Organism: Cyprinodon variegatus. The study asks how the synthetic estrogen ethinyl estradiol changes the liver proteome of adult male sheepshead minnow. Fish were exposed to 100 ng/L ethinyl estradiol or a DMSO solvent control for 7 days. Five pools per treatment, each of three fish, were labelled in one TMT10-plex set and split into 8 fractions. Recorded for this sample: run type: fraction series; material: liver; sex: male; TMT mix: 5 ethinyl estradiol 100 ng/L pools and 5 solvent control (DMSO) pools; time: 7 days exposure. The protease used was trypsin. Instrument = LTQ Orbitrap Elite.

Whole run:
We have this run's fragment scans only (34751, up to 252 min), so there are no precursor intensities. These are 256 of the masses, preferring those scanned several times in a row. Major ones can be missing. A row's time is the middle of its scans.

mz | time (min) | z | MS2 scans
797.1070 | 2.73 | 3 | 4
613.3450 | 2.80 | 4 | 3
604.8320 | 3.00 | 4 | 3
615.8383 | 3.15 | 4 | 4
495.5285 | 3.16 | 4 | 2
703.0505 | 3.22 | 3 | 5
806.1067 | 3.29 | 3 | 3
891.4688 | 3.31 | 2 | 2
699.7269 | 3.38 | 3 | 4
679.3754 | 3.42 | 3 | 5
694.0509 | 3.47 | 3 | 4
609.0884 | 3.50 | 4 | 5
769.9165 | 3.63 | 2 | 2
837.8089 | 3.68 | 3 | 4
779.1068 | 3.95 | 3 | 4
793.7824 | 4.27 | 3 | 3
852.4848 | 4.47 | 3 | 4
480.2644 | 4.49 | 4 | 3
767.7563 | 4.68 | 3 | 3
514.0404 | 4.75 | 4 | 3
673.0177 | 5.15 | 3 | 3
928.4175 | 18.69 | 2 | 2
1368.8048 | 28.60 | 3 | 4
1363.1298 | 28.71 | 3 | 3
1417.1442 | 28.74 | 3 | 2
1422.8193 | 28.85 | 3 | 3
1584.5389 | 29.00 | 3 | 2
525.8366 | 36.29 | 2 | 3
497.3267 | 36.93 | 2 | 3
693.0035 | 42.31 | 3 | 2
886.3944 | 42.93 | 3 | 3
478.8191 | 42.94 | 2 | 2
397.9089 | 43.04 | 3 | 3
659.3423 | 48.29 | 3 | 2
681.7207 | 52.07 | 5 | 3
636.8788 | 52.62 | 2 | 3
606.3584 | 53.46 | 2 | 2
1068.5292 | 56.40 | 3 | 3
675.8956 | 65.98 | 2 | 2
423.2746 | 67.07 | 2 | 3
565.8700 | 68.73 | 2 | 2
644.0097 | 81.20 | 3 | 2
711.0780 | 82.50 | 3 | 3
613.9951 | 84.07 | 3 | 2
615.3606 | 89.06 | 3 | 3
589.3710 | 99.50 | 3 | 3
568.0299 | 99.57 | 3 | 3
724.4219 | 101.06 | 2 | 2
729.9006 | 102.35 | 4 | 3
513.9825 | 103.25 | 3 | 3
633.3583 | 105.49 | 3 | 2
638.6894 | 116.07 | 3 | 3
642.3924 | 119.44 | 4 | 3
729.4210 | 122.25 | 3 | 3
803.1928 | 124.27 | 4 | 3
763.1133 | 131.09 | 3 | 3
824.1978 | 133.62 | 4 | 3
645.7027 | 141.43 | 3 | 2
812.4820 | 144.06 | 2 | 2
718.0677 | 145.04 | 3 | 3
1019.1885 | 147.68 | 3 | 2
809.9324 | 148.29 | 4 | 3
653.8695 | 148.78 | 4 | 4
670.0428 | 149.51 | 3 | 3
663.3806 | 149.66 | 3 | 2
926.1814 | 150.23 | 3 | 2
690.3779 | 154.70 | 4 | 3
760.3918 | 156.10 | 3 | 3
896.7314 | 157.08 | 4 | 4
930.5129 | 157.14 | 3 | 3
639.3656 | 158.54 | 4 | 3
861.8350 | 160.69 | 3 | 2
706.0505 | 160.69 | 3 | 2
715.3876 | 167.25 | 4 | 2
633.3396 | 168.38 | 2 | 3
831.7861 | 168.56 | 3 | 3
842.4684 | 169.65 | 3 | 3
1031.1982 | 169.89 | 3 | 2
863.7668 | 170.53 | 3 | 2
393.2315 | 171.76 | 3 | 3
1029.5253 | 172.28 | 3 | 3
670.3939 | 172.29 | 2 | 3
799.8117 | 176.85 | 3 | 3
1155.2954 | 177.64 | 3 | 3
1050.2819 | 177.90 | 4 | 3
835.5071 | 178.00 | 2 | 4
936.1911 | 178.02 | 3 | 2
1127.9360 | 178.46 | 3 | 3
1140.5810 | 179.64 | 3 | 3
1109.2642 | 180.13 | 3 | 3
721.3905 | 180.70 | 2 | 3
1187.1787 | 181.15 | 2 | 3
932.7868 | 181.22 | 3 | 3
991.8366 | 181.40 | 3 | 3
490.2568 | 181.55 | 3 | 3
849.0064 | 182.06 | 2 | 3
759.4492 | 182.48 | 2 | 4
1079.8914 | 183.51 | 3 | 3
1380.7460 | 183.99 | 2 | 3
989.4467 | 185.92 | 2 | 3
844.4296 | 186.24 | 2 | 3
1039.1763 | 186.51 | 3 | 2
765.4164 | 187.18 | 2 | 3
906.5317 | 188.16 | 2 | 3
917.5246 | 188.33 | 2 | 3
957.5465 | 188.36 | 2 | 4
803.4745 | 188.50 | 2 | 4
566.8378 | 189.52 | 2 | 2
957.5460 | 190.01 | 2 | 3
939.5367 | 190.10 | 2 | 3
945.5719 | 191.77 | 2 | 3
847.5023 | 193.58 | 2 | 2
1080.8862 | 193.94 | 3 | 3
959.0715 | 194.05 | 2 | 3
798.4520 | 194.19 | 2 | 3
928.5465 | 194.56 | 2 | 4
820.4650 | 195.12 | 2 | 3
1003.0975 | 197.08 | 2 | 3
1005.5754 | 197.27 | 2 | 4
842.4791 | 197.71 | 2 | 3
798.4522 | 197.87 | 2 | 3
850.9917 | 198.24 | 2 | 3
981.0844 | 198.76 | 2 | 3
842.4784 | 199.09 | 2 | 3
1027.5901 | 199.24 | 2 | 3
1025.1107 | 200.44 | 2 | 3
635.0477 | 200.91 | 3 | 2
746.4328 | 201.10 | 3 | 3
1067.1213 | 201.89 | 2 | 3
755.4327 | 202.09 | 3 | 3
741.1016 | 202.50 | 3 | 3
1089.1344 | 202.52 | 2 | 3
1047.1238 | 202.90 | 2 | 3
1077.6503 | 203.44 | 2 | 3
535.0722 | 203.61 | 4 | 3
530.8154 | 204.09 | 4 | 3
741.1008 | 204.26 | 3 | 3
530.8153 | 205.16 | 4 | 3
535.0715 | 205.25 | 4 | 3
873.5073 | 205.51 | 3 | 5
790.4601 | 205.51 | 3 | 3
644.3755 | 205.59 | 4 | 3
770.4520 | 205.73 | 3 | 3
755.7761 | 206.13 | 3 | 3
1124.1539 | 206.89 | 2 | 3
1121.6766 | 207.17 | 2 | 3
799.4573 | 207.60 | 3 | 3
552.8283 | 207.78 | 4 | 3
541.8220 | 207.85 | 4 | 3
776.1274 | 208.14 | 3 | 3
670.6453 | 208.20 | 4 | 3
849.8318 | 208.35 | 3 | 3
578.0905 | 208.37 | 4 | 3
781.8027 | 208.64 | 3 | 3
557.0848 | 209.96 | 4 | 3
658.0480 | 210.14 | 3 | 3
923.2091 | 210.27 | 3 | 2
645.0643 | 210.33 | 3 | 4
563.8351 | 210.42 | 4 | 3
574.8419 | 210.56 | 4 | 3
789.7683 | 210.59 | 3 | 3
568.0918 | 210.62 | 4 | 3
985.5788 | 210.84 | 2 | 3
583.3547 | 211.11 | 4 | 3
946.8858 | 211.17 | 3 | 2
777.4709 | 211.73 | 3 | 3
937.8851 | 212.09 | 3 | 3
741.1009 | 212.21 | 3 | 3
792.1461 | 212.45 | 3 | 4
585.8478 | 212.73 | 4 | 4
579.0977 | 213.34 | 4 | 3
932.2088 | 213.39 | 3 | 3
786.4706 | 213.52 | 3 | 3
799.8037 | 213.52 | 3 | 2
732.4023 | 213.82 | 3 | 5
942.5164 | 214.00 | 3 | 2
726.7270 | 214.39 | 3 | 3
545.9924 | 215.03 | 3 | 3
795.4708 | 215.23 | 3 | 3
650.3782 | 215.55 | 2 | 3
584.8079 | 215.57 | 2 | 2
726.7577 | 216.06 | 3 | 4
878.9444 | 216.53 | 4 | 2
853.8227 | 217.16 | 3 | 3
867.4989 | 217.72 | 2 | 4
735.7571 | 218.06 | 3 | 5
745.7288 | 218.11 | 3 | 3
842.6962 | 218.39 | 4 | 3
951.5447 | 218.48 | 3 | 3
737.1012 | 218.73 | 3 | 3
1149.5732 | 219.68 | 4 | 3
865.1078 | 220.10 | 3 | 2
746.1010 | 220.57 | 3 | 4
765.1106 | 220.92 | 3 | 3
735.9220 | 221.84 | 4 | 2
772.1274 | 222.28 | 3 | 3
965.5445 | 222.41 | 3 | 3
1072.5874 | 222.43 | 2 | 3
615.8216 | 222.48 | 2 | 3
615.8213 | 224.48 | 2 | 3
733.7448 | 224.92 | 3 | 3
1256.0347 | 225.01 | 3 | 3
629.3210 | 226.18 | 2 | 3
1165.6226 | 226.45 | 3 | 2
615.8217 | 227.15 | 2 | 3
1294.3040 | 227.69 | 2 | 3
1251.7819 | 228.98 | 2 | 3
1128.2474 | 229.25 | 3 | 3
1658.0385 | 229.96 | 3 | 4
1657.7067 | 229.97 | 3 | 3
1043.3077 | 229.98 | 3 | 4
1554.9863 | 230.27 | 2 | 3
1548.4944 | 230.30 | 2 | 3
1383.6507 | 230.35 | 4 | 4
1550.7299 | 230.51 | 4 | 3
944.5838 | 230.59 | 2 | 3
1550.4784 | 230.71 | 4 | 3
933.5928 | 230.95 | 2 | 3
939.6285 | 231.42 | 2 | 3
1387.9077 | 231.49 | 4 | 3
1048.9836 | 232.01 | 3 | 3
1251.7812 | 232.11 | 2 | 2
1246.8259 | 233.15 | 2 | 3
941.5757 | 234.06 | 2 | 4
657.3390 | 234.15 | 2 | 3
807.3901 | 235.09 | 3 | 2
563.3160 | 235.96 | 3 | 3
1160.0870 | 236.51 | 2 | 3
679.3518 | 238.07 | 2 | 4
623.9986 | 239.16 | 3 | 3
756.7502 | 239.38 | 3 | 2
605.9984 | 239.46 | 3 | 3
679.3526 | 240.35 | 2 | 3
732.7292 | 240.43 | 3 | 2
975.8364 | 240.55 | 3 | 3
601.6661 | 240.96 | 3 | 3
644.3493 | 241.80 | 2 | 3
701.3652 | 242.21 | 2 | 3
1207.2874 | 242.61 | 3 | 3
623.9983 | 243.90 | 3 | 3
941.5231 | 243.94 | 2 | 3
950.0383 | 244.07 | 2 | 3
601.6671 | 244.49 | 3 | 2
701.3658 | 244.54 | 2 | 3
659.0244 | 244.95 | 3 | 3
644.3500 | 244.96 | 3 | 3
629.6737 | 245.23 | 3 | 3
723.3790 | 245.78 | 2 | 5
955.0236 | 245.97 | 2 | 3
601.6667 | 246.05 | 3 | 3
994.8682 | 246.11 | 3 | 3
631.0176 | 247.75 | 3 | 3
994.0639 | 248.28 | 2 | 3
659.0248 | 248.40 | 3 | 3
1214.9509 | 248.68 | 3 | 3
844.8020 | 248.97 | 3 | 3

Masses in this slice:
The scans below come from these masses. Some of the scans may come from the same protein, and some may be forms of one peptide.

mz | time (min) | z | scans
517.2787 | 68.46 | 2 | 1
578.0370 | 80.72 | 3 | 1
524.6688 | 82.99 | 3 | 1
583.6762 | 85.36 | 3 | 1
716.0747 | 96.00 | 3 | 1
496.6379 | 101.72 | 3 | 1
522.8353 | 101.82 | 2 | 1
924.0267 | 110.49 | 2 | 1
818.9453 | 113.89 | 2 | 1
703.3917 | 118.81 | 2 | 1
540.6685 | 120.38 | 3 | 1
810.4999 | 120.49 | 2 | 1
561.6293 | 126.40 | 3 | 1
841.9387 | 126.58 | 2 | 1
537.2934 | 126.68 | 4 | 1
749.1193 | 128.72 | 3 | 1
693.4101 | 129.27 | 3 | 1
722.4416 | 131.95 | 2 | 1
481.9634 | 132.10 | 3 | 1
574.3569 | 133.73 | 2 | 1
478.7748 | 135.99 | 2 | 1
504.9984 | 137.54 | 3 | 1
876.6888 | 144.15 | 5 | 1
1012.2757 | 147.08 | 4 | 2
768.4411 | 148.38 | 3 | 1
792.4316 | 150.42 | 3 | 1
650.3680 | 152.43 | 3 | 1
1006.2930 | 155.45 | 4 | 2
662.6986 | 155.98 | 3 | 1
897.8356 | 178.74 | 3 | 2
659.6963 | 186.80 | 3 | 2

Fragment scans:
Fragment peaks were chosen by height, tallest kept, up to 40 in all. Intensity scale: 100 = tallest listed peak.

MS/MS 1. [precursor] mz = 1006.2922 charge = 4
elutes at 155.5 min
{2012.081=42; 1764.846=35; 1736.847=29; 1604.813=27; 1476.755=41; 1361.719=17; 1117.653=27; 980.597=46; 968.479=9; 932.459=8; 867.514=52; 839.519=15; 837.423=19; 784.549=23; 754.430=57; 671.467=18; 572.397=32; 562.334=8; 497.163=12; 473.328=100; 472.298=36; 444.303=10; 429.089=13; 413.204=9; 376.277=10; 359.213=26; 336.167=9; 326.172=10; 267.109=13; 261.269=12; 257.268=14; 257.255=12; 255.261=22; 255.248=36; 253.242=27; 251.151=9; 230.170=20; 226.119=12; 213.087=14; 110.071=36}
Peptide candidates:
1. [TMT6plex]-EIPANLIHEDDQC[Carbamidomethyl]VAFPDISPQAPTHILVVPK[TMT6plex] 0.99
Source protein: Histidine triad nucleotide binding protein 1 (A0A3Q2GJD5)
Fragment assignments: immonium H at 110.07; int PD at 213.09; int PQ at 226.12; cleaved tag at 230.17; int IH at 251.15; int HE at 267.11; int PDI at 326.17; int PTH at 336.17; b1 at 359.21; y1 at 376.28; int PDIS at 413.20; a2 at 444.30; b2 at 472.30; y2 at 473.33; int HEDD at 497.16; int PTHIL at 562.33; y3 at 572.40; y4 at 671.47; b5 at 754.43; y5 at 784.55; a6 at 839.52; b6 at 867.51; b14^2 at 932.46; b7 at 980.60; b8 at 1117.65; b10 at 1361.72; b11 at 1476.76; b12 at 1604.81; a13 at 1736.85; b13 at 1764.85

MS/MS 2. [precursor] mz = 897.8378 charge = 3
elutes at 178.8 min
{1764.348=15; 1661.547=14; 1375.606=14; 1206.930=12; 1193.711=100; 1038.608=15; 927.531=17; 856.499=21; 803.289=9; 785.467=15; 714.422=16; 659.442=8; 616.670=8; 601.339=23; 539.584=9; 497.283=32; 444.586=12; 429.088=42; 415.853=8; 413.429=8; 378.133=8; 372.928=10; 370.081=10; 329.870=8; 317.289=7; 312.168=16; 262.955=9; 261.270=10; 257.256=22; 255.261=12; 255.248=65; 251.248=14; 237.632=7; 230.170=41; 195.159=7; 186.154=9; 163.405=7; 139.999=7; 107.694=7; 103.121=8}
Peptide candidates:
1. [TMT6plex]-LEELAAAAAQWDPLK[TMT6plex]EPAPGR 0.90
Source protein: Fatty acid synthase (A0A3Q2DYF7)
Fragment assignments: cleaved tag at 230.17; y3-NH3 at 312.17; y5 at 497.28; b3 at 601.34; b4 at 714.42; b5 at 785.47; b6 at 856.50; b7 at 927.53; y9 at 1193.71

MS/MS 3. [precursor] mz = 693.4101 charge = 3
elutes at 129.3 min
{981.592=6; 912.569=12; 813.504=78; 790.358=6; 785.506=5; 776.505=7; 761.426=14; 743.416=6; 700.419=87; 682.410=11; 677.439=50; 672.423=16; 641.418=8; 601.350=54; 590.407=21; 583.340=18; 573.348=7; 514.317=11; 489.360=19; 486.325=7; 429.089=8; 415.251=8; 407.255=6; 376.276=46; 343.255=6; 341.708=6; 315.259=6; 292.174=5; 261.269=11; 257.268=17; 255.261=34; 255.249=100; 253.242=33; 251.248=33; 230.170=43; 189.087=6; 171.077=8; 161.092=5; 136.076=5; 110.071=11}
Peptide candidates:
1. [TMT6plex]-QGVSVLVSTSDVSTLK[TMT6plex] 0.99
Source protein: Fatty acid synthase (A0A3Q2DYF7)
Fragment assignments: int ST-CO at 161.09; int ST-H2O at 171.08; int ST at 189.09; cleaved tag at 230.17; y1 at 376.28; b2 at 415.25; a3 at 486.33; y2 at 489.36; b3 at 514.32; b4-H2O at 583.34; y3 at 590.41; b4 at 601.35; a5 at 672.42; y4 at 677.44; b5-H2O at 682.41; b5 at 700.42; y5 at 776.51; a6 at 785.51; b6 at 813.50; b7 at 912.57; b8-H2O at 981.59

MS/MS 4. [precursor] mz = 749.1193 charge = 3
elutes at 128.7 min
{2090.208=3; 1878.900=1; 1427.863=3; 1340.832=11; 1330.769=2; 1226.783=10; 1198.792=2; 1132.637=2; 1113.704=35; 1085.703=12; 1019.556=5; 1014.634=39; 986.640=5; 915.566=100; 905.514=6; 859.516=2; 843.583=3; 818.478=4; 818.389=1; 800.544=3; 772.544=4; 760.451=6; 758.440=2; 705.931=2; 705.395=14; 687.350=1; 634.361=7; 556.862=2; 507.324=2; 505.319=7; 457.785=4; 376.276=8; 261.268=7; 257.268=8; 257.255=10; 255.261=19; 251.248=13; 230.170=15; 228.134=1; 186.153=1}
Peptide candidates:
1. [TMT6plex]-GK[TMT6plex]GVDVVLNSLAEEK[TMT6plex] 0.99
Source protein: Fatty acid synthase (A0A3Q2DYF7)
Fragment assignments: int LN at 228.13; cleaved tag at 230.17; y1 at 376.28; y2 at 505.32; y3 at 634.36; y4 at 705.40; a4 at 772.54; b4 at 800.54; y5 at 818.48; y6 at 905.51; b5 at 915.57; a6 at 986.64; b6 at 1014.63; y7 at 1019.56; a7 at 1085.70; b7 at 1113.70; y8 at 1132.64; a8 at 1198.79; b8 at 1226.78; y10 at 1330.77; b9 at 1340.83; b10 at 1427.86

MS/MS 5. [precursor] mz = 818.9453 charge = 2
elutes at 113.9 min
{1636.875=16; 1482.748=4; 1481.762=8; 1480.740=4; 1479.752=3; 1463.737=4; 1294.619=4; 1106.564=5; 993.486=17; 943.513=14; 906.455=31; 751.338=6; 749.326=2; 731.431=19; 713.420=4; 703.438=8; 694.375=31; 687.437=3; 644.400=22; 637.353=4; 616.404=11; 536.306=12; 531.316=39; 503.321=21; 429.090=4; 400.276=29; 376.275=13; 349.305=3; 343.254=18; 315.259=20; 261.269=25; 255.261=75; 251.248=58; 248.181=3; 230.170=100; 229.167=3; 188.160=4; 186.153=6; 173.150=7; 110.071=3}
Peptide candidates:
1. [TMT6plex]-LGMLSPDGTC[Carbamidomethyl]K[TMT6plex] 0.99
Source protein: Fatty acid synthase (A0A3Q2DYF7)
Fragment assignments: cleaved tag at 230.17; a1 at 315.26; b1 at 343.25; y1 at 376.28; b2 at 400.28; a3 at 503.32; b3 at 531.32; y2 at 536.31; a4 at 616.40; y3 at 637.35; b4 at 644.40; y4 at 694.38; a5 at 703.44; b5-H2O at 713.42; b5 at 731.43; y6 at 906.46; b7 at 943.51; y7 at 993.49; y8 at 1106.56; precursor at 1636.88

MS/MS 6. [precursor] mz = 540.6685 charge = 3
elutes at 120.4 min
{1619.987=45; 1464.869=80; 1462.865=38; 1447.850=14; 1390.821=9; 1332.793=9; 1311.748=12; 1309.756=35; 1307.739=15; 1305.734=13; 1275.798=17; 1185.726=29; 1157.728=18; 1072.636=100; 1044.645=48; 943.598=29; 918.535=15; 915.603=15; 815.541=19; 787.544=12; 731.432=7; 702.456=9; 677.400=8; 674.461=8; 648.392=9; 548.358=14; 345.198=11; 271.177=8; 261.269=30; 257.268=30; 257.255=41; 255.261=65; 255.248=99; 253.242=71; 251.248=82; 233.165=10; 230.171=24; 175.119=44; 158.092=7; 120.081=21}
Peptide candidates:
1. [TMT6plex]-DK[TMT6plex]LQELFIR 0.99
Source protein: Sulfurtransferase (A0A3Q2GHI2)
Fragment assignments: immonium F at 120.08; y1-NH3 at 158.09; y1 at 175.12; cleaved tag at 230.17; y2-NH3 at 271.18; b1 at 345.20; y4 at 548.36; a2 at 674.46; y5 at 677.40; b2 at 702.46; a3 at 787.54; b3 at 815.54; a4 at 915.60; y7 at 918.54; b4 at 943.60; a5 at 1044.65; b5 at 1072.64; a6 at 1157.73; b6 at 1185.73; y8 at 1275.80; b7 at 1332.79; precursor at 1619.99

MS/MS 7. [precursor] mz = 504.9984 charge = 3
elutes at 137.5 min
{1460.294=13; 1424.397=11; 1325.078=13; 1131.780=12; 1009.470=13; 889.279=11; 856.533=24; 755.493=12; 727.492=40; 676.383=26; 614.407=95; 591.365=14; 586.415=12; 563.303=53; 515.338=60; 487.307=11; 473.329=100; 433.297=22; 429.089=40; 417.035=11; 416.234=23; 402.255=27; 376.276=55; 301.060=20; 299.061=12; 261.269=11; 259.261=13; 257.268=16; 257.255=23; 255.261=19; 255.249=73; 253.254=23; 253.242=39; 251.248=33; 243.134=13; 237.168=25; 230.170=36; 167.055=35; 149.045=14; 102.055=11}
Peptide candidates:
1. [TMT6plex]-TALVLEALPK[TMT6plex] 0.99
Source protein: Flotillin (FLOT2, A0A3Q2CZG6)
Fragment assignments: immonium E at 102.06; cleaved tag at 230.17; y2^2 at 237.17; y1 at 376.28; b2 at 402.26; y2 at 473.33; b3 at 515.34; y3 at 586.42; b4 at 614.41; b5 at 727.49; b6 at 856.53

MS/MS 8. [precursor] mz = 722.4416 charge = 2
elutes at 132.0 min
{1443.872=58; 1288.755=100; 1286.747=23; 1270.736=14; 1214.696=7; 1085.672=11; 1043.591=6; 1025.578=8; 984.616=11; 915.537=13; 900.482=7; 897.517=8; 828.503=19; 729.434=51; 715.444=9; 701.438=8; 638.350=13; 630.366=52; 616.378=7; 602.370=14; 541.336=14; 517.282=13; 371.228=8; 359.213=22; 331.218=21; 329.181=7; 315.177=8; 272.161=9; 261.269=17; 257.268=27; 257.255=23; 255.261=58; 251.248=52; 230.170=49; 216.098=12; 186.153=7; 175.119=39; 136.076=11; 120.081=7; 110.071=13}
Peptide candidates:
1. [TMT6plex]-ETGLVVSQLLR 0.99
Source protein: Fatty acid synthase (A0A3Q2DYF7)
Fragment assignments: y1 at 175.12; cleaved tag at 230.17; int TGL at 272.16; int SQL at 329.18; a1 at 331.22; b1 at 359.21; int TGLV at 371.23; b3 at 517.28; a4 at 602.37; y5 at 616.38; b4 at 630.37; a5 at 701.44; y6 at 715.44; b5 at 729.43; b6 at 828.50; b7-H2O at 897.52; b7 at 915.54; y9 at 984.62; b8-H2O at 1025.58; b8 at 1043.59; y10 at 1085.67; precursor at 1443.87

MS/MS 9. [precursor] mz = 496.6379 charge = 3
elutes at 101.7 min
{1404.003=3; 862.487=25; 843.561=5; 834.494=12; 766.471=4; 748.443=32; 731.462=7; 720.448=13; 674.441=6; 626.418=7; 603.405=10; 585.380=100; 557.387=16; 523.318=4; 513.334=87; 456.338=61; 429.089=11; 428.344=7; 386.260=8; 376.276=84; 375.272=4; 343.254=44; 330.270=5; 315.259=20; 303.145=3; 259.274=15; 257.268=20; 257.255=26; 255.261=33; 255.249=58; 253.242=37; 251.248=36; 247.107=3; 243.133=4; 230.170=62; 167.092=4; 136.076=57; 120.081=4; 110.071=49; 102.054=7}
Peptide candidates:
1. [TMT6plex]-LLEYNLHK[TMT6plex] 0.99
Source protein: Protein canopy homolog 3 (A0A3Q2CES6)
Fragment assignments: immonium E at 102.05; immonium H at 110.07; immonium Y at 136.08; cleaved tag at 230.17; int LE at 243.13; a1 at 315.26; b1 at 343.25; y1 at 376.28; a2 at 428.34; b2 at 456.34; y2 at 513.33; a3 at 557.39; b3 at 585.38; y3 at 626.42; a4 at 720.45; b4 at 748.44; a5 at 834.49; b5 at 862.49

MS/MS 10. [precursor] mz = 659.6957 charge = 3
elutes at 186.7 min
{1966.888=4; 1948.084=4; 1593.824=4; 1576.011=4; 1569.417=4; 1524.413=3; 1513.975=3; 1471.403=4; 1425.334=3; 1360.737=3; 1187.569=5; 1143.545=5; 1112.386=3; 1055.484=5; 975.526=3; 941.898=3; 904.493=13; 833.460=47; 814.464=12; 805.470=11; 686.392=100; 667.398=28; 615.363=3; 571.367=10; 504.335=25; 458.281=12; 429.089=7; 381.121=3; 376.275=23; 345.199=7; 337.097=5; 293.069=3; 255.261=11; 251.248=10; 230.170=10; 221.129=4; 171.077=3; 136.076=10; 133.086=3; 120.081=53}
Peptide candidates:
1. [TMT6plex]-DLLDFAASTFYQK[TMT6plex] 0.99
Source protein: Fatty acid synthase (A0A3Q2DYF7)
Fragment assignments: immonium F at 120.08; immonium Y at 136.08; cleaved tag at 230.17; b1 at 345.20; y1 at 376.28; b2 at 458.28; y2 at 504.34; b3 at 571.37; y3 at 667.40; b4 at 686.39; a5 at 805.47; y4 at 814.46; b5 at 833.46; b6 at 904.49; b7 at 975.53

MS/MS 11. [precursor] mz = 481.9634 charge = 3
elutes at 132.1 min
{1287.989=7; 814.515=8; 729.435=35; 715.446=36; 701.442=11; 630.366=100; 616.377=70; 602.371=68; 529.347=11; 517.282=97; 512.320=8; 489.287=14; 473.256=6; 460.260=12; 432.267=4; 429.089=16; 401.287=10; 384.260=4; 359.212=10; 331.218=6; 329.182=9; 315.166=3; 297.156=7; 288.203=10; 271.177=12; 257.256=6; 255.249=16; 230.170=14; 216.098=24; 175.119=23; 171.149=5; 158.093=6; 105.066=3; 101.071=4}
The same neutral mass as scan 8, in a different charge state and at about the same time. Shared peaks include that scan's b1, b3, b4, b5, y1, y5 and y6.
Peptide candidates:
1. [TMT6plex]-ETGLVVSQLLR 0.99
Source protein: Fatty acid synthase (A0A3Q2DYF7)
Fragment assignments: immonium Q at 101.07; y1-NH3 at 158.09; y1 at 175.12; int SQ at 216.10; cleaved tag at 230.17; y2-NH3 at 271.18; y2 at 288.20; int VSQ-H2O at 297.16; int VSQ at 315.17; int SQL at 329.18; a1 at 331.22; b1 at 359.21; y3-NH3 at 384.26; y3 at 401.29; a2 at 432.27; b2 at 460.26; a3 at 489.29; y4-NH3 at 512.32; b3 at 517.28; y4 at 529.35; a4 at 602.37; y5 at 616.38; b4 at 630.37; a5 at 701.44; y6 at 715.45; b5 at 729.44; y7 at 814.52

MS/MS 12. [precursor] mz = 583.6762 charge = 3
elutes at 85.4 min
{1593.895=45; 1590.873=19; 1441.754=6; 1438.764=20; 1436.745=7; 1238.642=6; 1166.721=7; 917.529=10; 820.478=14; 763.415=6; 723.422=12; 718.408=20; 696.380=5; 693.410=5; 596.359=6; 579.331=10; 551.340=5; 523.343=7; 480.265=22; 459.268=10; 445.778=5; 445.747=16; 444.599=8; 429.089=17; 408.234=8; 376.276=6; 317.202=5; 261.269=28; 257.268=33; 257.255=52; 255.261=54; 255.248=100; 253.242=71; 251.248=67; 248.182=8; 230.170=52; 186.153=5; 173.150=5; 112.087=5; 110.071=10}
Peptide candidates:
1. [TMT6plex]-SYVRPPPAEFK[TMT6plex] 0.99
Source protein: Sulfurtransferase (A0A3Q2GHI2)
Fragment assignments: immonium R-NH3 at 112.09; cleaved tag at 230.17; b1 at 317.20; y1 at 376.28; b5-NH3^2 at 408.23; y6^2 at 459.27; b2 at 480.27; y2 at 523.34; a3 at 551.34; b3 at 579.33; b4-NH3 at 718.41; y4 at 723.42; y5 at 820.48; y6 at 917.53

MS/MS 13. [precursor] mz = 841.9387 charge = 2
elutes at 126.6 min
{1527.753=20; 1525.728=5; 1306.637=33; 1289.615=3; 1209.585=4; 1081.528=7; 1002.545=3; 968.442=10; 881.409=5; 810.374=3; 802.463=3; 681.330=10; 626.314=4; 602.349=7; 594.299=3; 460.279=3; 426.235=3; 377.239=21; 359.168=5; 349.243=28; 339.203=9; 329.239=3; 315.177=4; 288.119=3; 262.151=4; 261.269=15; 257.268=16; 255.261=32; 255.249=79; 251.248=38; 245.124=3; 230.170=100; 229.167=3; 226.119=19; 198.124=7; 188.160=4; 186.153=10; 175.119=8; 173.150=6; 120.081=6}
Peptide candidates:
1. [TMT6plex]-FPQLSAESFANSR 0.99
Source protein: Fatty acid synthase (A0A3Q2DYF7)
Fragment assignments: immonium F at 120.08; y1 at 175.12; cleaved tag at 230.17; y2-NH3 at 245.12; y2 at 262.15; int SAE at 288.12; int PQL at 339.20; a1 at 349.24; y3-NH3 at 359.17; b1 at 377.24; int PQLS at 426.24; y5 at 594.30; b3 at 602.35; int PQLSAE at 626.31; y6 at 681.33; b5 at 802.46; y7 at 810.37; y8 at 881.41; y9 at 968.44; b7 at 1002.55; y10 at 1081.53; y11 at 1209.59; y12-NH3 at 1289.62; y12 at 1306.64

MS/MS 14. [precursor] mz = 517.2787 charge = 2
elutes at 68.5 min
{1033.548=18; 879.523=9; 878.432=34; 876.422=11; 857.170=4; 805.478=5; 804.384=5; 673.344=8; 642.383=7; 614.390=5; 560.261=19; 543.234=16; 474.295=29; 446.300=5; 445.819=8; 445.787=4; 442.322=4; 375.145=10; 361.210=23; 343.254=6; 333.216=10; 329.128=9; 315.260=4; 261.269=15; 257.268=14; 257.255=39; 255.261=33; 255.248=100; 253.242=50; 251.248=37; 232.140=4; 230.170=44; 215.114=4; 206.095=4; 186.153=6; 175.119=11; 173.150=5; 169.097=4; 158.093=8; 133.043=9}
Peptide candidates:
1. [TMT6plex]-MLPAC[Carbamidomethyl]GR 0.99
Source protein: Fatty acid synthase (A0A3Q2DYF7)
Fragment assignments: immonium C(cam) at 133.04; y1-NH3 at 158.09; y1 at 175.12; y2-NH3 at 215.11; cleaved tag at 230.17; y2 at 232.14; int PAC[Carbamidomethyl] at 329.13; a1 at 333.22; b1 at 361.21; y3-NH3 at 375.15; a2 at 446.30; b2 at 474.30; y5-NH3 at 543.23; y5 at 560.26; a4 at 614.39; b4 at 642.38; y6 at 673.34; precursor at 1033.55

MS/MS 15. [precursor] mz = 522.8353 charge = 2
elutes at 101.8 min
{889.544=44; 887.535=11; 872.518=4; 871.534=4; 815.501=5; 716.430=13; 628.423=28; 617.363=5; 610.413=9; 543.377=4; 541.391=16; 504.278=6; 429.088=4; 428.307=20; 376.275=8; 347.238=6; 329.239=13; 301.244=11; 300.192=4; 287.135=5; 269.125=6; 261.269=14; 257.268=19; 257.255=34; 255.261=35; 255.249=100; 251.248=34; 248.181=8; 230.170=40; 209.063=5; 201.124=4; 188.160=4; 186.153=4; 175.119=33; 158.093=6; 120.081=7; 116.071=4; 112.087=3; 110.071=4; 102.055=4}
Peptide candidates:
1. [TMT6plex]-VVLSLER 0.99
Source protein: Fatty acid synthase (A0A3Q2DYF7)
Fragment assignments: immonium E at 102.06; immonium R-NH3 at 112.09; y1-NH3 at 158.09; y1 at 175.12; cleaved tag at 230.17; y2-NH3 at 287.14; int VLS at 300.19; a1 at 301.24; b1 at 329.24; b2 at 428.31; y4 at 504.28; b3 at 541.39; b4-H2O at 610.41; y5 at 617.36; b4 at 628.42; y6 at 716.43

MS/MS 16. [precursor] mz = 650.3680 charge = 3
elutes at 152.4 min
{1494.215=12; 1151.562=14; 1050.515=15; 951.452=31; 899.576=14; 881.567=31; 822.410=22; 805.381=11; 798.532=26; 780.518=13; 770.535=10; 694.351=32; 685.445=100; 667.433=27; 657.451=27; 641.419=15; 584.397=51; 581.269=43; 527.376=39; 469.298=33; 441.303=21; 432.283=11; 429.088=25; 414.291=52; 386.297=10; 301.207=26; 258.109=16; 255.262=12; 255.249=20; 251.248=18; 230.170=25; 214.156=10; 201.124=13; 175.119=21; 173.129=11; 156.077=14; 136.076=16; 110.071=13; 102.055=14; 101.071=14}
Peptide candidates:
1. [TMT6plex]-AILGTLTVEQIYQDR 0.99
Source protein: Flotillin (FLOT2, A0A3Q2CZG6)
Fragment assignments: immonium Q at 101.07; immonium E at 102.06; immonium Y at 136.08; int TV-CO at 173.13; y1 at 175.12; int TV at 201.12; cleaved tag at 230.17; int EQ at 258.11; b1 at 301.21; a2 at 386.30; b2 at 414.29; b3 at 527.38; y4 at 581.27; b4 at 584.40; a5 at 657.45; b5-H2O at 667.43; b5 at 685.45; y5 at 694.35; a6 at 770.54; b6-H2O at 780.52; b6 at 798.53; y6-NH3 at 805.38; y6 at 822.41; b7-H2O at 881.57; b7 at 899.58; y7 at 951.45; y8 at 1050.52; y9 at 1151.56

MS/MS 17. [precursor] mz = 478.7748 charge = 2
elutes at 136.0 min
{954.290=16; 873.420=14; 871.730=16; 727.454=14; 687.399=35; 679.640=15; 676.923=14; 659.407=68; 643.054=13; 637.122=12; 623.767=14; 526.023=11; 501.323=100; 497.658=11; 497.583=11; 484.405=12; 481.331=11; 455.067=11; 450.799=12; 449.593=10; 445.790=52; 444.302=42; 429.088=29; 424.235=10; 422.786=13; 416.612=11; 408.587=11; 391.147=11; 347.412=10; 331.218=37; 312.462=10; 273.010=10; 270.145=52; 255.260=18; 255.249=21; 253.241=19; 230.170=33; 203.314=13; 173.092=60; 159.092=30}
Peptide candidates:
1. [TMT6plex]-TLGWPPG 0.55
2. something unlisted 0.45
Source protein: Histidine triad nucleotide binding protein 1 (A0A3Q2GJD5), if the peptide is right
Fragment assignments: immonium W at 159.09; y2 at 173.09; cleaved tag at 230.17; y3 at 270.15; b1 at 331.22; b2 at 444.30; b3 at 501.32; a4 at 659.41; b4 at 687.40

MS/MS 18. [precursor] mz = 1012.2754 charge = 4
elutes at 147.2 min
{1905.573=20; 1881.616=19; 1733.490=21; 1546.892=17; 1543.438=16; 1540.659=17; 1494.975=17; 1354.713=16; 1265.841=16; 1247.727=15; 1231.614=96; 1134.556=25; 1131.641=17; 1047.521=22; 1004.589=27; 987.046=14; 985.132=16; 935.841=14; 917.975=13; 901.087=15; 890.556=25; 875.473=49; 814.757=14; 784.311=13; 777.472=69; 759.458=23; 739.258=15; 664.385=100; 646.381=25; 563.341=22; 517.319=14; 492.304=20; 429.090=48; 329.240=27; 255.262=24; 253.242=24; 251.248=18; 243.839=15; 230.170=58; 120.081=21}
Peptide candidates:
1. [TMT6plex]-VYATIINAGNNTDGYK[TMT6plex]EQGVTFPSGDMQQTLVR 0.90
Source protein: Fatty acid synthase (A0A3Q2DYF7)
Fragment assignments: immonium F at 120.08; cleaved tag at 230.17; b1 at 329.24; b2 at 492.30; b3 at 563.34; b4-H2O at 646.38; b4 at 664.39; b5-H2O at 759.46; b5 at 777.47; y7 at 875.47; b6 at 890.56; b7 at 1004.59; y9 at 1047.52; y10 at 1134.56; y11 at 1231.61

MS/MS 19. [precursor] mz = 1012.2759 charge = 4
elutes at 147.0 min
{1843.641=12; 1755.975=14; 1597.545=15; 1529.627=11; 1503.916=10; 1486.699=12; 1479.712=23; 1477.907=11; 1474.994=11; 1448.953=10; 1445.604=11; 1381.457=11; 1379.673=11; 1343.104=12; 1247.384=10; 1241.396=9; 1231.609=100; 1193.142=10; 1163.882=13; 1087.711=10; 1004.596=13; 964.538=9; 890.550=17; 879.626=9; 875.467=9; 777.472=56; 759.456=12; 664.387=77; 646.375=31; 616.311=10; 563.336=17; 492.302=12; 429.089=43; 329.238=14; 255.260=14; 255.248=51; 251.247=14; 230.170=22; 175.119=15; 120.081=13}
Same precursor as scan 18 and at about the same time. The peaks in common include that scan's b2, b3, b4, b5, b6, b7, y7 and y11.
Peptide candidates:
1. [TMT6plex]-VYATIINAGNNTDGYK[TMT6plex]EQGVTFPSGDMQQTLVR 0.90
Source protein: Fatty acid synthase (A0A3Q2DYF7)
Fragment assignments: immonium F at 120.08; y1 at 175.12; cleaved tag at 230.17; b1 at 329.24; b2 at 492.30; b3 at 563.34; y11^2 at 616.31; b4-H2O at 646.38; b4 at 664.39; b5-H2O at 759.46; b5 at 777.47; y7 at 875.47; b6 at 890.55; b7 at 1004.60; y11 at 1231.61; y13 at 1479.71

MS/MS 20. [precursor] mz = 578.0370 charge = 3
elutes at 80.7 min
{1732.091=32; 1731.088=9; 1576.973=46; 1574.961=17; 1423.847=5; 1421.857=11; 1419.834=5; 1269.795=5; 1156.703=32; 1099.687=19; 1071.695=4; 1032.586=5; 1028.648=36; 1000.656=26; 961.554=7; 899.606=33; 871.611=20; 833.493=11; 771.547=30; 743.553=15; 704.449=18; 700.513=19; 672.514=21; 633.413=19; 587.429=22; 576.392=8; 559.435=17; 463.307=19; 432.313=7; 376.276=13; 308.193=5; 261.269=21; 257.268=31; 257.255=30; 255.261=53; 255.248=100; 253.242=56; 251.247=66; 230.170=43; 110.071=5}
Peptide candidates:
1. [TMT6plex]-K[TMT6plex]LAQEAGLSK[TMT6plex] 0.99
Source protein: Histidine triad nucleotide binding protein 1 (A0A3Q2GJD5)
Fragment assignments: cleaved tag at 230.17; y1 at 376.28; y2 at 463.31; a1 at 559.44; y3 at 576.39; b1 at 587.43; y4 at 633.41; a2 at 672.51; b2 at 700.51; y5 at 704.45; a3 at 743.55; b3 at 771.55; y6 at 833.49; a4 at 871.61; b4 at 899.61; y7 at 961.55; a5 at 1000.66; b5 at 1028.65; y8 at 1032.59; a6 at 1071.70; b6 at 1099.69; b7 at 1156.70; b8 at 1269.80; precursor at 1732.09

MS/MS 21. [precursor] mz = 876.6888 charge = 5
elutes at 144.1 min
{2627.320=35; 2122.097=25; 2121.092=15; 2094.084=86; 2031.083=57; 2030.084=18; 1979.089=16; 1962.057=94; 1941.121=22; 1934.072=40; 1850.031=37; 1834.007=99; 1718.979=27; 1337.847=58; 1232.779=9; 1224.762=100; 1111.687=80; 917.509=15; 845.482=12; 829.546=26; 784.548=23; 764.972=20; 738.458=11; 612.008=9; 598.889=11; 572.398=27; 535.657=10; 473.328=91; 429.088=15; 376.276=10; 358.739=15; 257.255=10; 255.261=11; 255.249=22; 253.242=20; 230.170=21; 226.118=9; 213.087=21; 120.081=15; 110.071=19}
Against scan 1, the neutral mass is about 357.27 Da heavier. Shared peaks include scan 1's y1, y2, y3 and y5. Shifted by that mass: that scan's b2 to 829.55 (b3 here), b5 to 1111.69 (b6 here), b6 to 1224.76 (b7 here), b7 to 1337.85 (b8 here), b10 to 1718.98 (b11 here).
Peptide candidates:
1. [TMT6plex]-K[TMT6plex]EIPANLIHEDDQC[Carbamidomethyl]VAFPDISPQAPTHILVVPK[TMT6plex] 0.99
Source protein: Histidine triad nucleotide binding protein 1 (A0A3Q2GJD5)
Fragment assignments: immonium H at 110.07; immonium F at 120.08; int PD at 213.09; int PQ at 226.12; cleaved tag at 230.17; b2^2 at 358.74; y1 at 376.28; y2 at 473.33; y3 at 572.40; b12^3 at 612.01; y12^2 at 764.97; y5 at 784.55; b3 at 829.55; b12^2 at 917.51; b6 at 1111.69; b7 at 1224.76; y9 at 1232.78; b8 at 1337.85; b11 at 1718.98; b12 at 1834.01; a13 at 1934.07; y16 at 1941.12; b13 at 1962.06; b14 at 2122.10

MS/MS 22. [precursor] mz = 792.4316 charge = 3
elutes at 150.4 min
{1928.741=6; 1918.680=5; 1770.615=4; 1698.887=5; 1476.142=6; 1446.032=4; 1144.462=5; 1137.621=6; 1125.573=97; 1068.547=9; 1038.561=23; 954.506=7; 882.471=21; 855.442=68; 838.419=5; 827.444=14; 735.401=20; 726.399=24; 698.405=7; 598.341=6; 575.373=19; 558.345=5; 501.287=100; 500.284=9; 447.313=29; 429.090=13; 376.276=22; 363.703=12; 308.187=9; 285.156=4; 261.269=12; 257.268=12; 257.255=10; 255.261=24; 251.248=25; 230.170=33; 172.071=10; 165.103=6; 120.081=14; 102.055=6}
Peptide candidates:
1. [TMT6plex]-VGDPQEVNGIVGVFC[Carbamidomethyl]QAK[TMT6plex] 0.99
Source protein: Fatty acid synthase (A0A3Q2DYF7)
Fragment assignments: immonium E at 102.06; immonium F at 120.08; int NG at 172.07; cleaved tag at 230.17; int NGI at 285.16; y1 at 376.28; y2 at 447.31; b3 at 501.29; y3-NH3 at 558.35; y3 at 575.37; b4 at 598.34; a5 at 698.41; b5 at 726.40; y4 at 735.40; a6 at 827.44; b6-NH3 at 838.42; b6 at 855.44; y5 at 882.47; b7 at 954.51; y7 at 1038.56; b8 at 1068.55; b9 at 1125.57; y8 at 1137.62

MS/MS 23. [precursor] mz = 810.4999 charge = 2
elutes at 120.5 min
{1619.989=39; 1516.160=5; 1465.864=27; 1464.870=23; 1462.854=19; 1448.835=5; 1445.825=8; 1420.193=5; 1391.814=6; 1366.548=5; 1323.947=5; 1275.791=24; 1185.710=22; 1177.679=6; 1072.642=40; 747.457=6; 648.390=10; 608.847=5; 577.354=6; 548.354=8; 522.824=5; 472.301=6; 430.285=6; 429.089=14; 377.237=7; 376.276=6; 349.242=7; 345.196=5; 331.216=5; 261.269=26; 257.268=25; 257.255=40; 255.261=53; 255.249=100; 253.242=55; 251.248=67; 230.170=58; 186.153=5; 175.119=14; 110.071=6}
Same neutral mass as scan 6, in a different charge state and at about the same time. Shared peaks include scan 6's b1, b5, b6, y1, y4 and y8.
Peptide candidates:
1. [TMT6plex]-DK[TMT6plex]LQELFIR 0.98
Source protein: Sulfurtransferase (A0A3Q2GHI2)
Fragment assignments: y1 at 175.12; cleaved tag at 230.17; b1 at 345.20; b4^2 at 472.30; y4 at 548.35; b5 at 1072.64; b6 at 1185.71; y8 at 1275.79; precursor at 1619.99

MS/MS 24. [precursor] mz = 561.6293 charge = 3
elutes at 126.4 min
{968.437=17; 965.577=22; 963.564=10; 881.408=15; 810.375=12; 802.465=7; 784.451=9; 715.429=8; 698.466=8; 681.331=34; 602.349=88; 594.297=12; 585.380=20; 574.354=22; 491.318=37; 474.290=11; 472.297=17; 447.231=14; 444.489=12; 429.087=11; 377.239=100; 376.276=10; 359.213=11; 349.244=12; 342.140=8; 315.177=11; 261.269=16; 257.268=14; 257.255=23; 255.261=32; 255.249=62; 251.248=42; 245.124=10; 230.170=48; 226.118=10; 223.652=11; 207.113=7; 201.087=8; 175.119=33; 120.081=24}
Same neutral mass as scan 13, at another charge and at about the same time. Recurring here: scan 13's b3, b5, y1, y5, y6, y7, y8 and y9.
Peptide candidates:
1. [TMT6plex]-FPQLSAESFANSR 0.99
Source protein: Fatty acid synthase (A0A3Q2DYF7)
Fragment assignments: immonium F at 120.08; y1 at 175.12; int AE at 201.09; int PQ at 226.12; cleaved tag at 230.17; y2-NH3 at 245.12; a1 at 349.24; b1 at 377.24; y4 at 447.23; b2 at 474.29; a3 at 574.35; y5 at 594.30; b3 at 602.35; y6 at 681.33; b4 at 715.43; b5-H2O at 784.45; b5 at 802.47; y7 at 810.38; y8 at 881.41; y9 at 968.44

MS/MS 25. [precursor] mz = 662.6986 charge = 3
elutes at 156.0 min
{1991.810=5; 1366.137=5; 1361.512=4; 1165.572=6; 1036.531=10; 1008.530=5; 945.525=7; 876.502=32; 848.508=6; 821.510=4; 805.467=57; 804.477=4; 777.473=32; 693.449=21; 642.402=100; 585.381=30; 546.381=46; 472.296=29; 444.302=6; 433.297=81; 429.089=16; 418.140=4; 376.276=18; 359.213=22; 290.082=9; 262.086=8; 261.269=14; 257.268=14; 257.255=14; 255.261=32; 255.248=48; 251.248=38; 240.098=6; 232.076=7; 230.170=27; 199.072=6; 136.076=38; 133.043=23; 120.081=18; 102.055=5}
Peptide candidates:
1. [TMT6plex]-ELLGYAC[Carbamidomethyl]EQFLGK[TMT6plex] 0.99
Source protein: Flotillin (FLOT2, A0A3Q2CZG6)
Fragment assignments: immonium E at 102.06; immonium F at 120.08; immonium C(cam) at 133.04; immonium Y at 136.08; cleaved tag at 230.17; int AC[Carbamidomethyl] at 232.08; int C[Carbamidomethyl]E-CO at 262.09; int C[Carbamidomethyl]E at 290.08; b1 at 359.21; y1 at 376.28; int C[Carbamidomethyl]EQ at 418.14; y2 at 433.30; a2 at 444.30; b2 at 472.30; y3 at 546.38; b3 at 585.38; b4 at 642.40; y4 at 693.45; a5 at 777.47; y5-NH3 at 804.48; b5 at 805.47; y5 at 821.51; a6 at 848.51; b6 at 876.50; b7 at 1036.53; b8 at 1165.57

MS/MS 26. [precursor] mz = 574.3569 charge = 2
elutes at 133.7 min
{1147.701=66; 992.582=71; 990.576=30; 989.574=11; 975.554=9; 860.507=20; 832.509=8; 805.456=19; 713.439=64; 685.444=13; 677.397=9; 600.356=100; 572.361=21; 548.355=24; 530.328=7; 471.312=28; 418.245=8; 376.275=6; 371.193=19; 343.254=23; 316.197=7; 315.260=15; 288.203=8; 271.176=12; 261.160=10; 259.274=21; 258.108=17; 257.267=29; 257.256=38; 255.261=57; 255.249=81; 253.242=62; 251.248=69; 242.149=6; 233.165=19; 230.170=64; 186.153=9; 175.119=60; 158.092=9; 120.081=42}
Against scan 6, this peptide measures about 472.28 Da lighter. Recurring here: that scan's y1, y4 and y5. Moved by the same mass: that scan's b3 to 343.25 (b1 here), b4 to 471.31 (b2 here), b5 to 600.36 (b3 here), b6 to 713.44 (b4 here), b7 to 860.51 (b5 here).
Peptide candidates:
1. [TMT6plex]-LQELFIR 0.99
Source protein: Sulfurtransferase (A0A3Q2GHI2)
Fragment assignments: immonium F at 120.08; y1-NH3 at 158.09; y1 at 175.12; cleaved tag at 230.17; y2-NH3 at 271.18; y2 at 288.20; a1 at 315.26; b1 at 343.25; int QEL at 371.19; y3-NH3 at 418.25; b2 at 471.31; y4 at 548.36; a3 at 572.36; b3 at 600.36; y5 at 677.40; a4 at 685.44; b4 at 713.44; y6 at 805.46; a5 at 832.51; b5 at 860.51; precursor at 1147.70

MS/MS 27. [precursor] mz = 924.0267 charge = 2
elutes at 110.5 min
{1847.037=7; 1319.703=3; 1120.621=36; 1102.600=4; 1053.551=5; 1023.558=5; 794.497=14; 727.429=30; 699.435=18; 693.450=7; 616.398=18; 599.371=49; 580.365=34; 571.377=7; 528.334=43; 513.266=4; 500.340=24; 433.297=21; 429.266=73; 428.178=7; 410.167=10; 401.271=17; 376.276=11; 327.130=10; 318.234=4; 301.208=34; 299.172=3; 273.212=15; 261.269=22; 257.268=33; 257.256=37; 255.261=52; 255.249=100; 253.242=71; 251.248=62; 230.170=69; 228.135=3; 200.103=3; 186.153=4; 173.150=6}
Peptide candidates:
1. [TMT6plex]-AQVAQPGGDTIFGK[TMT6plex] 0.99
Source protein: Histidine triad nucleotide binding protein 1 (A0A3Q2GJD5)
Fragment assignments: int AQ at 200.10; int QV at 228.14; cleaved tag at 230.17; a1 at 273.21; int QVA at 299.17; b1 at 301.21; int PGGD at 327.13; y1 at 376.28; a2 at 401.27; int PGGDT at 428.18; b2 at 429.27; y2 at 433.30; a3 at 500.34; b3 at 528.33; a4 at 571.38; y3 at 580.37; b4 at 599.37; y4 at 693.45; a5 at 699.44; b5 at 727.43; y5 at 794.50; y8 at 1023.56; b9 at 1053.55; y9-H2O at 1102.60; y9 at 1120.62; precursor at 1847.04

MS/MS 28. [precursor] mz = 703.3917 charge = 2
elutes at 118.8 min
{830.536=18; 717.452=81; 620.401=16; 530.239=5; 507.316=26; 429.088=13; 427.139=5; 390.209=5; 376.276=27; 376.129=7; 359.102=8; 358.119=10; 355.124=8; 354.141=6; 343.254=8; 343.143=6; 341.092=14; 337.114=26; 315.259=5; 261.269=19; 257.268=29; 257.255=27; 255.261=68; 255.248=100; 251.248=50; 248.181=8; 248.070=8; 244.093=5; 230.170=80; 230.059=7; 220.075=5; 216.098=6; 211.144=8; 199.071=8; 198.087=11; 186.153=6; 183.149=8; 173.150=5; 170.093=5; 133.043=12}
Peptide candidates:
1. QSC[Carbamidomethyl]SILPLMK[TMT6plex] 0.99
Source protein: Fatty acid synthase (A0A3Q2DYF7)
Fragment assignments: immonium C(cam) at 133.04; b2-H2O at 198.09; b2-NH3 at 199.07; b2 at 216.10; cleaved tag at 230.17; b3-H2O at 358.12; b3-NH3 at 359.10; b3 at 376.13; y1 at 376.28; y2 at 507.32; y3 at 620.40; y4 at 717.45; y5 at 830.54

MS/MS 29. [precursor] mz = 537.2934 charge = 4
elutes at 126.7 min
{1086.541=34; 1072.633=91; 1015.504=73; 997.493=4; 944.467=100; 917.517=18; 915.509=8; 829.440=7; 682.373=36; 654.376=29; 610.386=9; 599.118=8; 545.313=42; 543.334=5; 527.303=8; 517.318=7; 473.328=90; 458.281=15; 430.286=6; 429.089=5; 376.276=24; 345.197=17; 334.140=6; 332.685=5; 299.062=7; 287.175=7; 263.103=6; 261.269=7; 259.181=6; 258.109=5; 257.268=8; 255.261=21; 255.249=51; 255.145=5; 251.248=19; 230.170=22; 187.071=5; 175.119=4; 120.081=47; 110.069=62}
Peptide candidates:
1. [TMT6plex]-DISHFDAAFFGVHPK[TMT6plex] 0.99
Source protein: Fatty acid synthase (A0A3Q2DYF7)
Fragment assignments: immonium H at 110.07; immonium F at 120.08; int DA at 187.07; cleaved tag at 230.17; int DAA at 258.11; int FD at 263.10; b4-H2O^2 at 332.69; int FDA at 334.14; b1 at 345.20; y1 at 376.28; a2 at 430.29; b2 at 458.28; y2 at 473.33; a3 at 517.32; b3-H2O at 527.30; b3 at 545.31; y3 at 610.39; a4 at 654.38; b4 at 682.37; b5 at 829.44; b6 at 944.47; b7-H2O at 997.49; b7 at 1015.50; b8 at 1086.54

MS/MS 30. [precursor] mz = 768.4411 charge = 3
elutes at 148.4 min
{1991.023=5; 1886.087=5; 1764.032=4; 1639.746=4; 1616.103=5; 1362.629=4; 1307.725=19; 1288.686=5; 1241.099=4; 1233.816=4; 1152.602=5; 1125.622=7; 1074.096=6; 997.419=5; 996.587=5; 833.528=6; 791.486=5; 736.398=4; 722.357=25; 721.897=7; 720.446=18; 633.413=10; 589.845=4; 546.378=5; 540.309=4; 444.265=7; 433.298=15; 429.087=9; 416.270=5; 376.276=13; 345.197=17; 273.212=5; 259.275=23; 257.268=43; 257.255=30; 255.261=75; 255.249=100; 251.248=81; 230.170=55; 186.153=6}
Peptide candidates:
1. [TMT6plex]-DVYDK[TMT6plex]VEYLSSLGK[TMT6plex] 0.99
Source protein: Flotillin (FLOT2, A0A3Q2CZG6)
Fragment assignments: cleaved tag at 230.17; b1 at 345.20; y1 at 376.28; a2 at 416.27; y2 at 433.30; b2 at 444.27; b5^2 at 540.31; y3 at 546.38; b6^2 at 589.85; y4 at 633.41; y5 at 720.45; b4 at 722.36; y10^2 at 791.49; y6 at 833.53; y7 at 996.59; b7 at 1307.73

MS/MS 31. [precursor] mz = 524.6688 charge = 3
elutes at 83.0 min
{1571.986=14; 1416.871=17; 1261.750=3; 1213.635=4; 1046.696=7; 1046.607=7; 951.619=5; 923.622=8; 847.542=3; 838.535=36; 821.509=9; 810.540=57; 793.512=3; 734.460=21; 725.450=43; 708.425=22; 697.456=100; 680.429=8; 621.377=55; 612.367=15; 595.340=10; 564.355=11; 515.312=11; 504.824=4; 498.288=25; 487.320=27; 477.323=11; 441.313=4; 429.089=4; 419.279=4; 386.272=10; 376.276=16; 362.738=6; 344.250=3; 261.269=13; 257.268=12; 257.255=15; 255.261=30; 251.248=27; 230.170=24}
Peptide candidates:
1. [TMT6plex]-REPLLIGSTK[TMT6plex] 0.99
Source protein: Fatty acid synthase (A0A3Q2DYF7)
Fragment assignments: cleaved tag at 230.17; y1 at 376.28; b1 at 386.27; y2 at 477.32; a2 at 487.32; b2-NH3 at 498.29; b7^2 at 504.82; b2 at 515.31; y3 at 564.36; b3-NH3 at 595.34; b3 at 612.37; y4 at 621.38; a4 at 697.46; b4-NH3 at 708.43; b4 at 725.45; y5 at 734.46; a5 at 810.54; b5-NH3 at 821.51; b5 at 838.54; y6 at 847.54; a6 at 923.62; b6 at 951.62; precursor at 1571.99

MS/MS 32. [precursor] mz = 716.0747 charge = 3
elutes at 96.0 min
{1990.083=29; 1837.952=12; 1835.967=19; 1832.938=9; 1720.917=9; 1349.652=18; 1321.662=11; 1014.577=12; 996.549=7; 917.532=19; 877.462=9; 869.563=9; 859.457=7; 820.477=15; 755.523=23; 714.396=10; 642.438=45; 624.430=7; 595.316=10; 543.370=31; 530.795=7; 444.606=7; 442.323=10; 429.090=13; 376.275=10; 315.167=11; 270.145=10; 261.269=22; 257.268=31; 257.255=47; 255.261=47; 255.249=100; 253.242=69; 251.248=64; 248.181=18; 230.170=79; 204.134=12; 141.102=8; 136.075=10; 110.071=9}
Against scan 12, this peptide measures about 397.20 Da heavier. Recurring here: scan 12's y1, y5 and y6. Moved by the same mass: scan 12's b1 to 714.40 (b5 here), b2 to 877.46 (b6 here).
Peptide candidates:
1. [TMT6plex]-PVSNSYVRPPPAEFK[TMT6plex] 0.90
Source protein: Sulfurtransferase (A0A3Q2GHI2)
Fragment assignments: immonium Y at 136.08; cleaved tag at 230.17; y1 at 376.28; b5 at 714.40; y5 at 820.48; b6-H2O at 859.46; b6 at 877.46; y6 at 917.53; y7 at 1014.58; y13 at 1720.92

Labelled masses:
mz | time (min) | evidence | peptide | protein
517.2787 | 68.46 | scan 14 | [TMT6plex]-MLPAC[Carbamidomethyl]GR | Fatty acid synthase (A0A3Q2DYF7)
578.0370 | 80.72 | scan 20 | [TMT6plex]-K[TMT6plex]LAQEAGLSK[TMT6plex] | Histidine triad nucleotide binding protein 1 (A0A3Q2GJD5)
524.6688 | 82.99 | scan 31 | [TMT6plex]-REPLLIGSTK[TMT6plex] | Fatty acid synthase (A0A3Q2DYF7)
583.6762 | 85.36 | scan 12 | [TMT6plex]-SYVRPPPAEFK[TMT6plex] | Sulfurtransferase (A0A3Q2GHI2)
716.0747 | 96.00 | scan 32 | [TMT6plex]-PVSNSYVRPPPAEFK[TMT6plex] | Sulfurtransferase (A0A3Q2GHI2)
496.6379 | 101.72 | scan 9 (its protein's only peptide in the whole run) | [TMT6plex]-LLEYNLHK[TMT6plex] | Protein canopy homolog 3 (A0A3Q2CES6) (rests on one peptide)
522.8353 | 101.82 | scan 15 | [TMT6plex]-VVLSLER | Fatty acid synthase (A0A3Q2DYF7)
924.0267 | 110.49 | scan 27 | [TMT6plex]-AQVAQPGGDTIFGK[TMT6plex] | Histidine triad nucleotide binding protein 1 (A0A3Q2GJD5)
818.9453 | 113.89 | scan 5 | [TMT6plex]-LGMLSPDGTC[Carbamidomethyl]K[TMT6plex] | Fatty acid synthase (A0A3Q2DYF7)
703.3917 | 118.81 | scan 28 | QSC[Carbamidomethyl]SILPLMK[TMT6plex] | Fatty acid synthase (A0A3Q2DYF7)
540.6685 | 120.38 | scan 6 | [TMT6plex]-DK[TMT6plex]LQELFIR | Sulfurtransferase (A0A3Q2GHI2)
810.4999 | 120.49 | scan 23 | [TMT6plex]-DK[TMT6plex]LQELFIR | Sulfurtransferase (A0A3Q2GHI2)
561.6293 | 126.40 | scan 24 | [TMT6plex]-FPQLSAESFANSR | Fatty acid synthase (A0A3Q2DYF7)
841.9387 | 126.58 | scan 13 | [TMT6plex]-FPQLSAESFANSR | Fatty acid synthase (A0A3Q2DYF7)
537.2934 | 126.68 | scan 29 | [TMT6plex]-DISHFDAAFFGVHPK[TMT6plex] | Fatty acid synthase (A0A3Q2DYF7)
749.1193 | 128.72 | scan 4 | [TMT6plex]-GK[TMT6plex]GVDVVLNSLAEEK[TMT6plex] | Fatty acid synthase (A0A3Q2DYF7)
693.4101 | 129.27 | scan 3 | [TMT6plex]-QGVSVLVSTSDVSTLK[TMT6plex] | Fatty acid synthase (A0A3Q2DYF7)
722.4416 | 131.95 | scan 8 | [TMT6plex]-ETGLVVSQLLR | Fatty acid synthase (A0A3Q2DYF7)
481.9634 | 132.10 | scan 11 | [TMT6plex]-ETGLVVSQLLR | Fatty acid synthase (A0A3Q2DYF7)
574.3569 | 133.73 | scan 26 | [TMT6plex]-LQELFIR | Sulfurtransferase (A0A3Q2GHI2)
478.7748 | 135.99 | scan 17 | [TMT6plex]-TLGWPPG (uncertain) | Histidine triad nucleotide binding protein 1 (A0A3Q2GJD5), if the peptide is right
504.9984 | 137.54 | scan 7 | [TMT6plex]-TALVLEALPK[TMT6plex] | FLOT2
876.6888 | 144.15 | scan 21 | [TMT6plex]-K[TMT6plex]EIPANLIHEDDQC[Carbamidomethyl]VAFPDISPQAPTHILVVPK[TMT6plex] | Histidine triad nucleotide binding protein 1 (A0A3Q2GJD5)
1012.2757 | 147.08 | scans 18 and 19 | [TMT6plex]-VYATIINAGNNTDGYK[TMT6plex]EQGVTFPSGDMQQTLVR | Fatty acid synthase (A0A3Q2DYF7)
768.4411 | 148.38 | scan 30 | [TMT6plex]-DVYDK[TMT6plex]VEYLSSLGK[TMT6plex] | FLOT2
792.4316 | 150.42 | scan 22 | [TMT6plex]-VGDPQEVNGIVGVFC[Carbamidomethyl]QAK[TMT6plex] | Fatty acid synthase (A0A3Q2DYF7)
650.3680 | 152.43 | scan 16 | [TMT6plex]-AILGTLTVEQIYQDR | FLOT2
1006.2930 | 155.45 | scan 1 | [TMT6plex]-EIPANLIHEDDQC[Carbamidomethyl]VAFPDISPQAPTHILVVPK[TMT6plex] | Histidine triad nucleotide binding protein 1 (A0A3Q2GJD5)
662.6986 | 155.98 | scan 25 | [TMT6plex]-ELLGYAC[Carbamidomethyl]EQFLGK[TMT6plex] | FLOT2
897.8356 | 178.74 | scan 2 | [TMT6plex]-LEELAAAAAQWDPLK[TMT6plex]EPAPGR | Fatty acid synthase (A0A3Q2DYF7)
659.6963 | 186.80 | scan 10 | [TMT6plex]-DLLDFAASTFYQK[TMT6plex] | Fatty acid synthase (A0A3Q2DYF7)

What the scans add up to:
- Scans 1, 20, 21 and 27: 4 peptides of Histidine triad nucleotide binding protein 1 (A0A3Q2GJD5). These scans cover residues 8-21, 25-57 and 83-92 of its 126 residues. Scan 17 may belong here too.
- Scans 2, 3, 4, 5, 8, 10, 11, 13, 14, 15, 18, 19, 22, 24, 28, 29 and 31: 14 peptides of Fatty acid synthase (A0A3Q2DYF7). These scans cover residues 56-70, 203-213, 242-274, 299-326, 344-350, 428-434, 534-544, 756-765, 1273-1293, 1573-1585, 1599-1613, 1796-1811 and 2018-2030 of its 2085 residues.
- Scans 6, 12, 23, 26 and 32: 4 peptides of Sulfurtransferase (A0A3Q2GHI2). These scans cover residues 142-156 and 228-236 of its 298 residues.
- Scans 7, 16, 25 and 30: 4 peptides of Flotillin (FLOT2, A0A3Q2CZG6). These scans cover residues 82-94, 113-127, 156-169 and 357-366 of its 432 residues.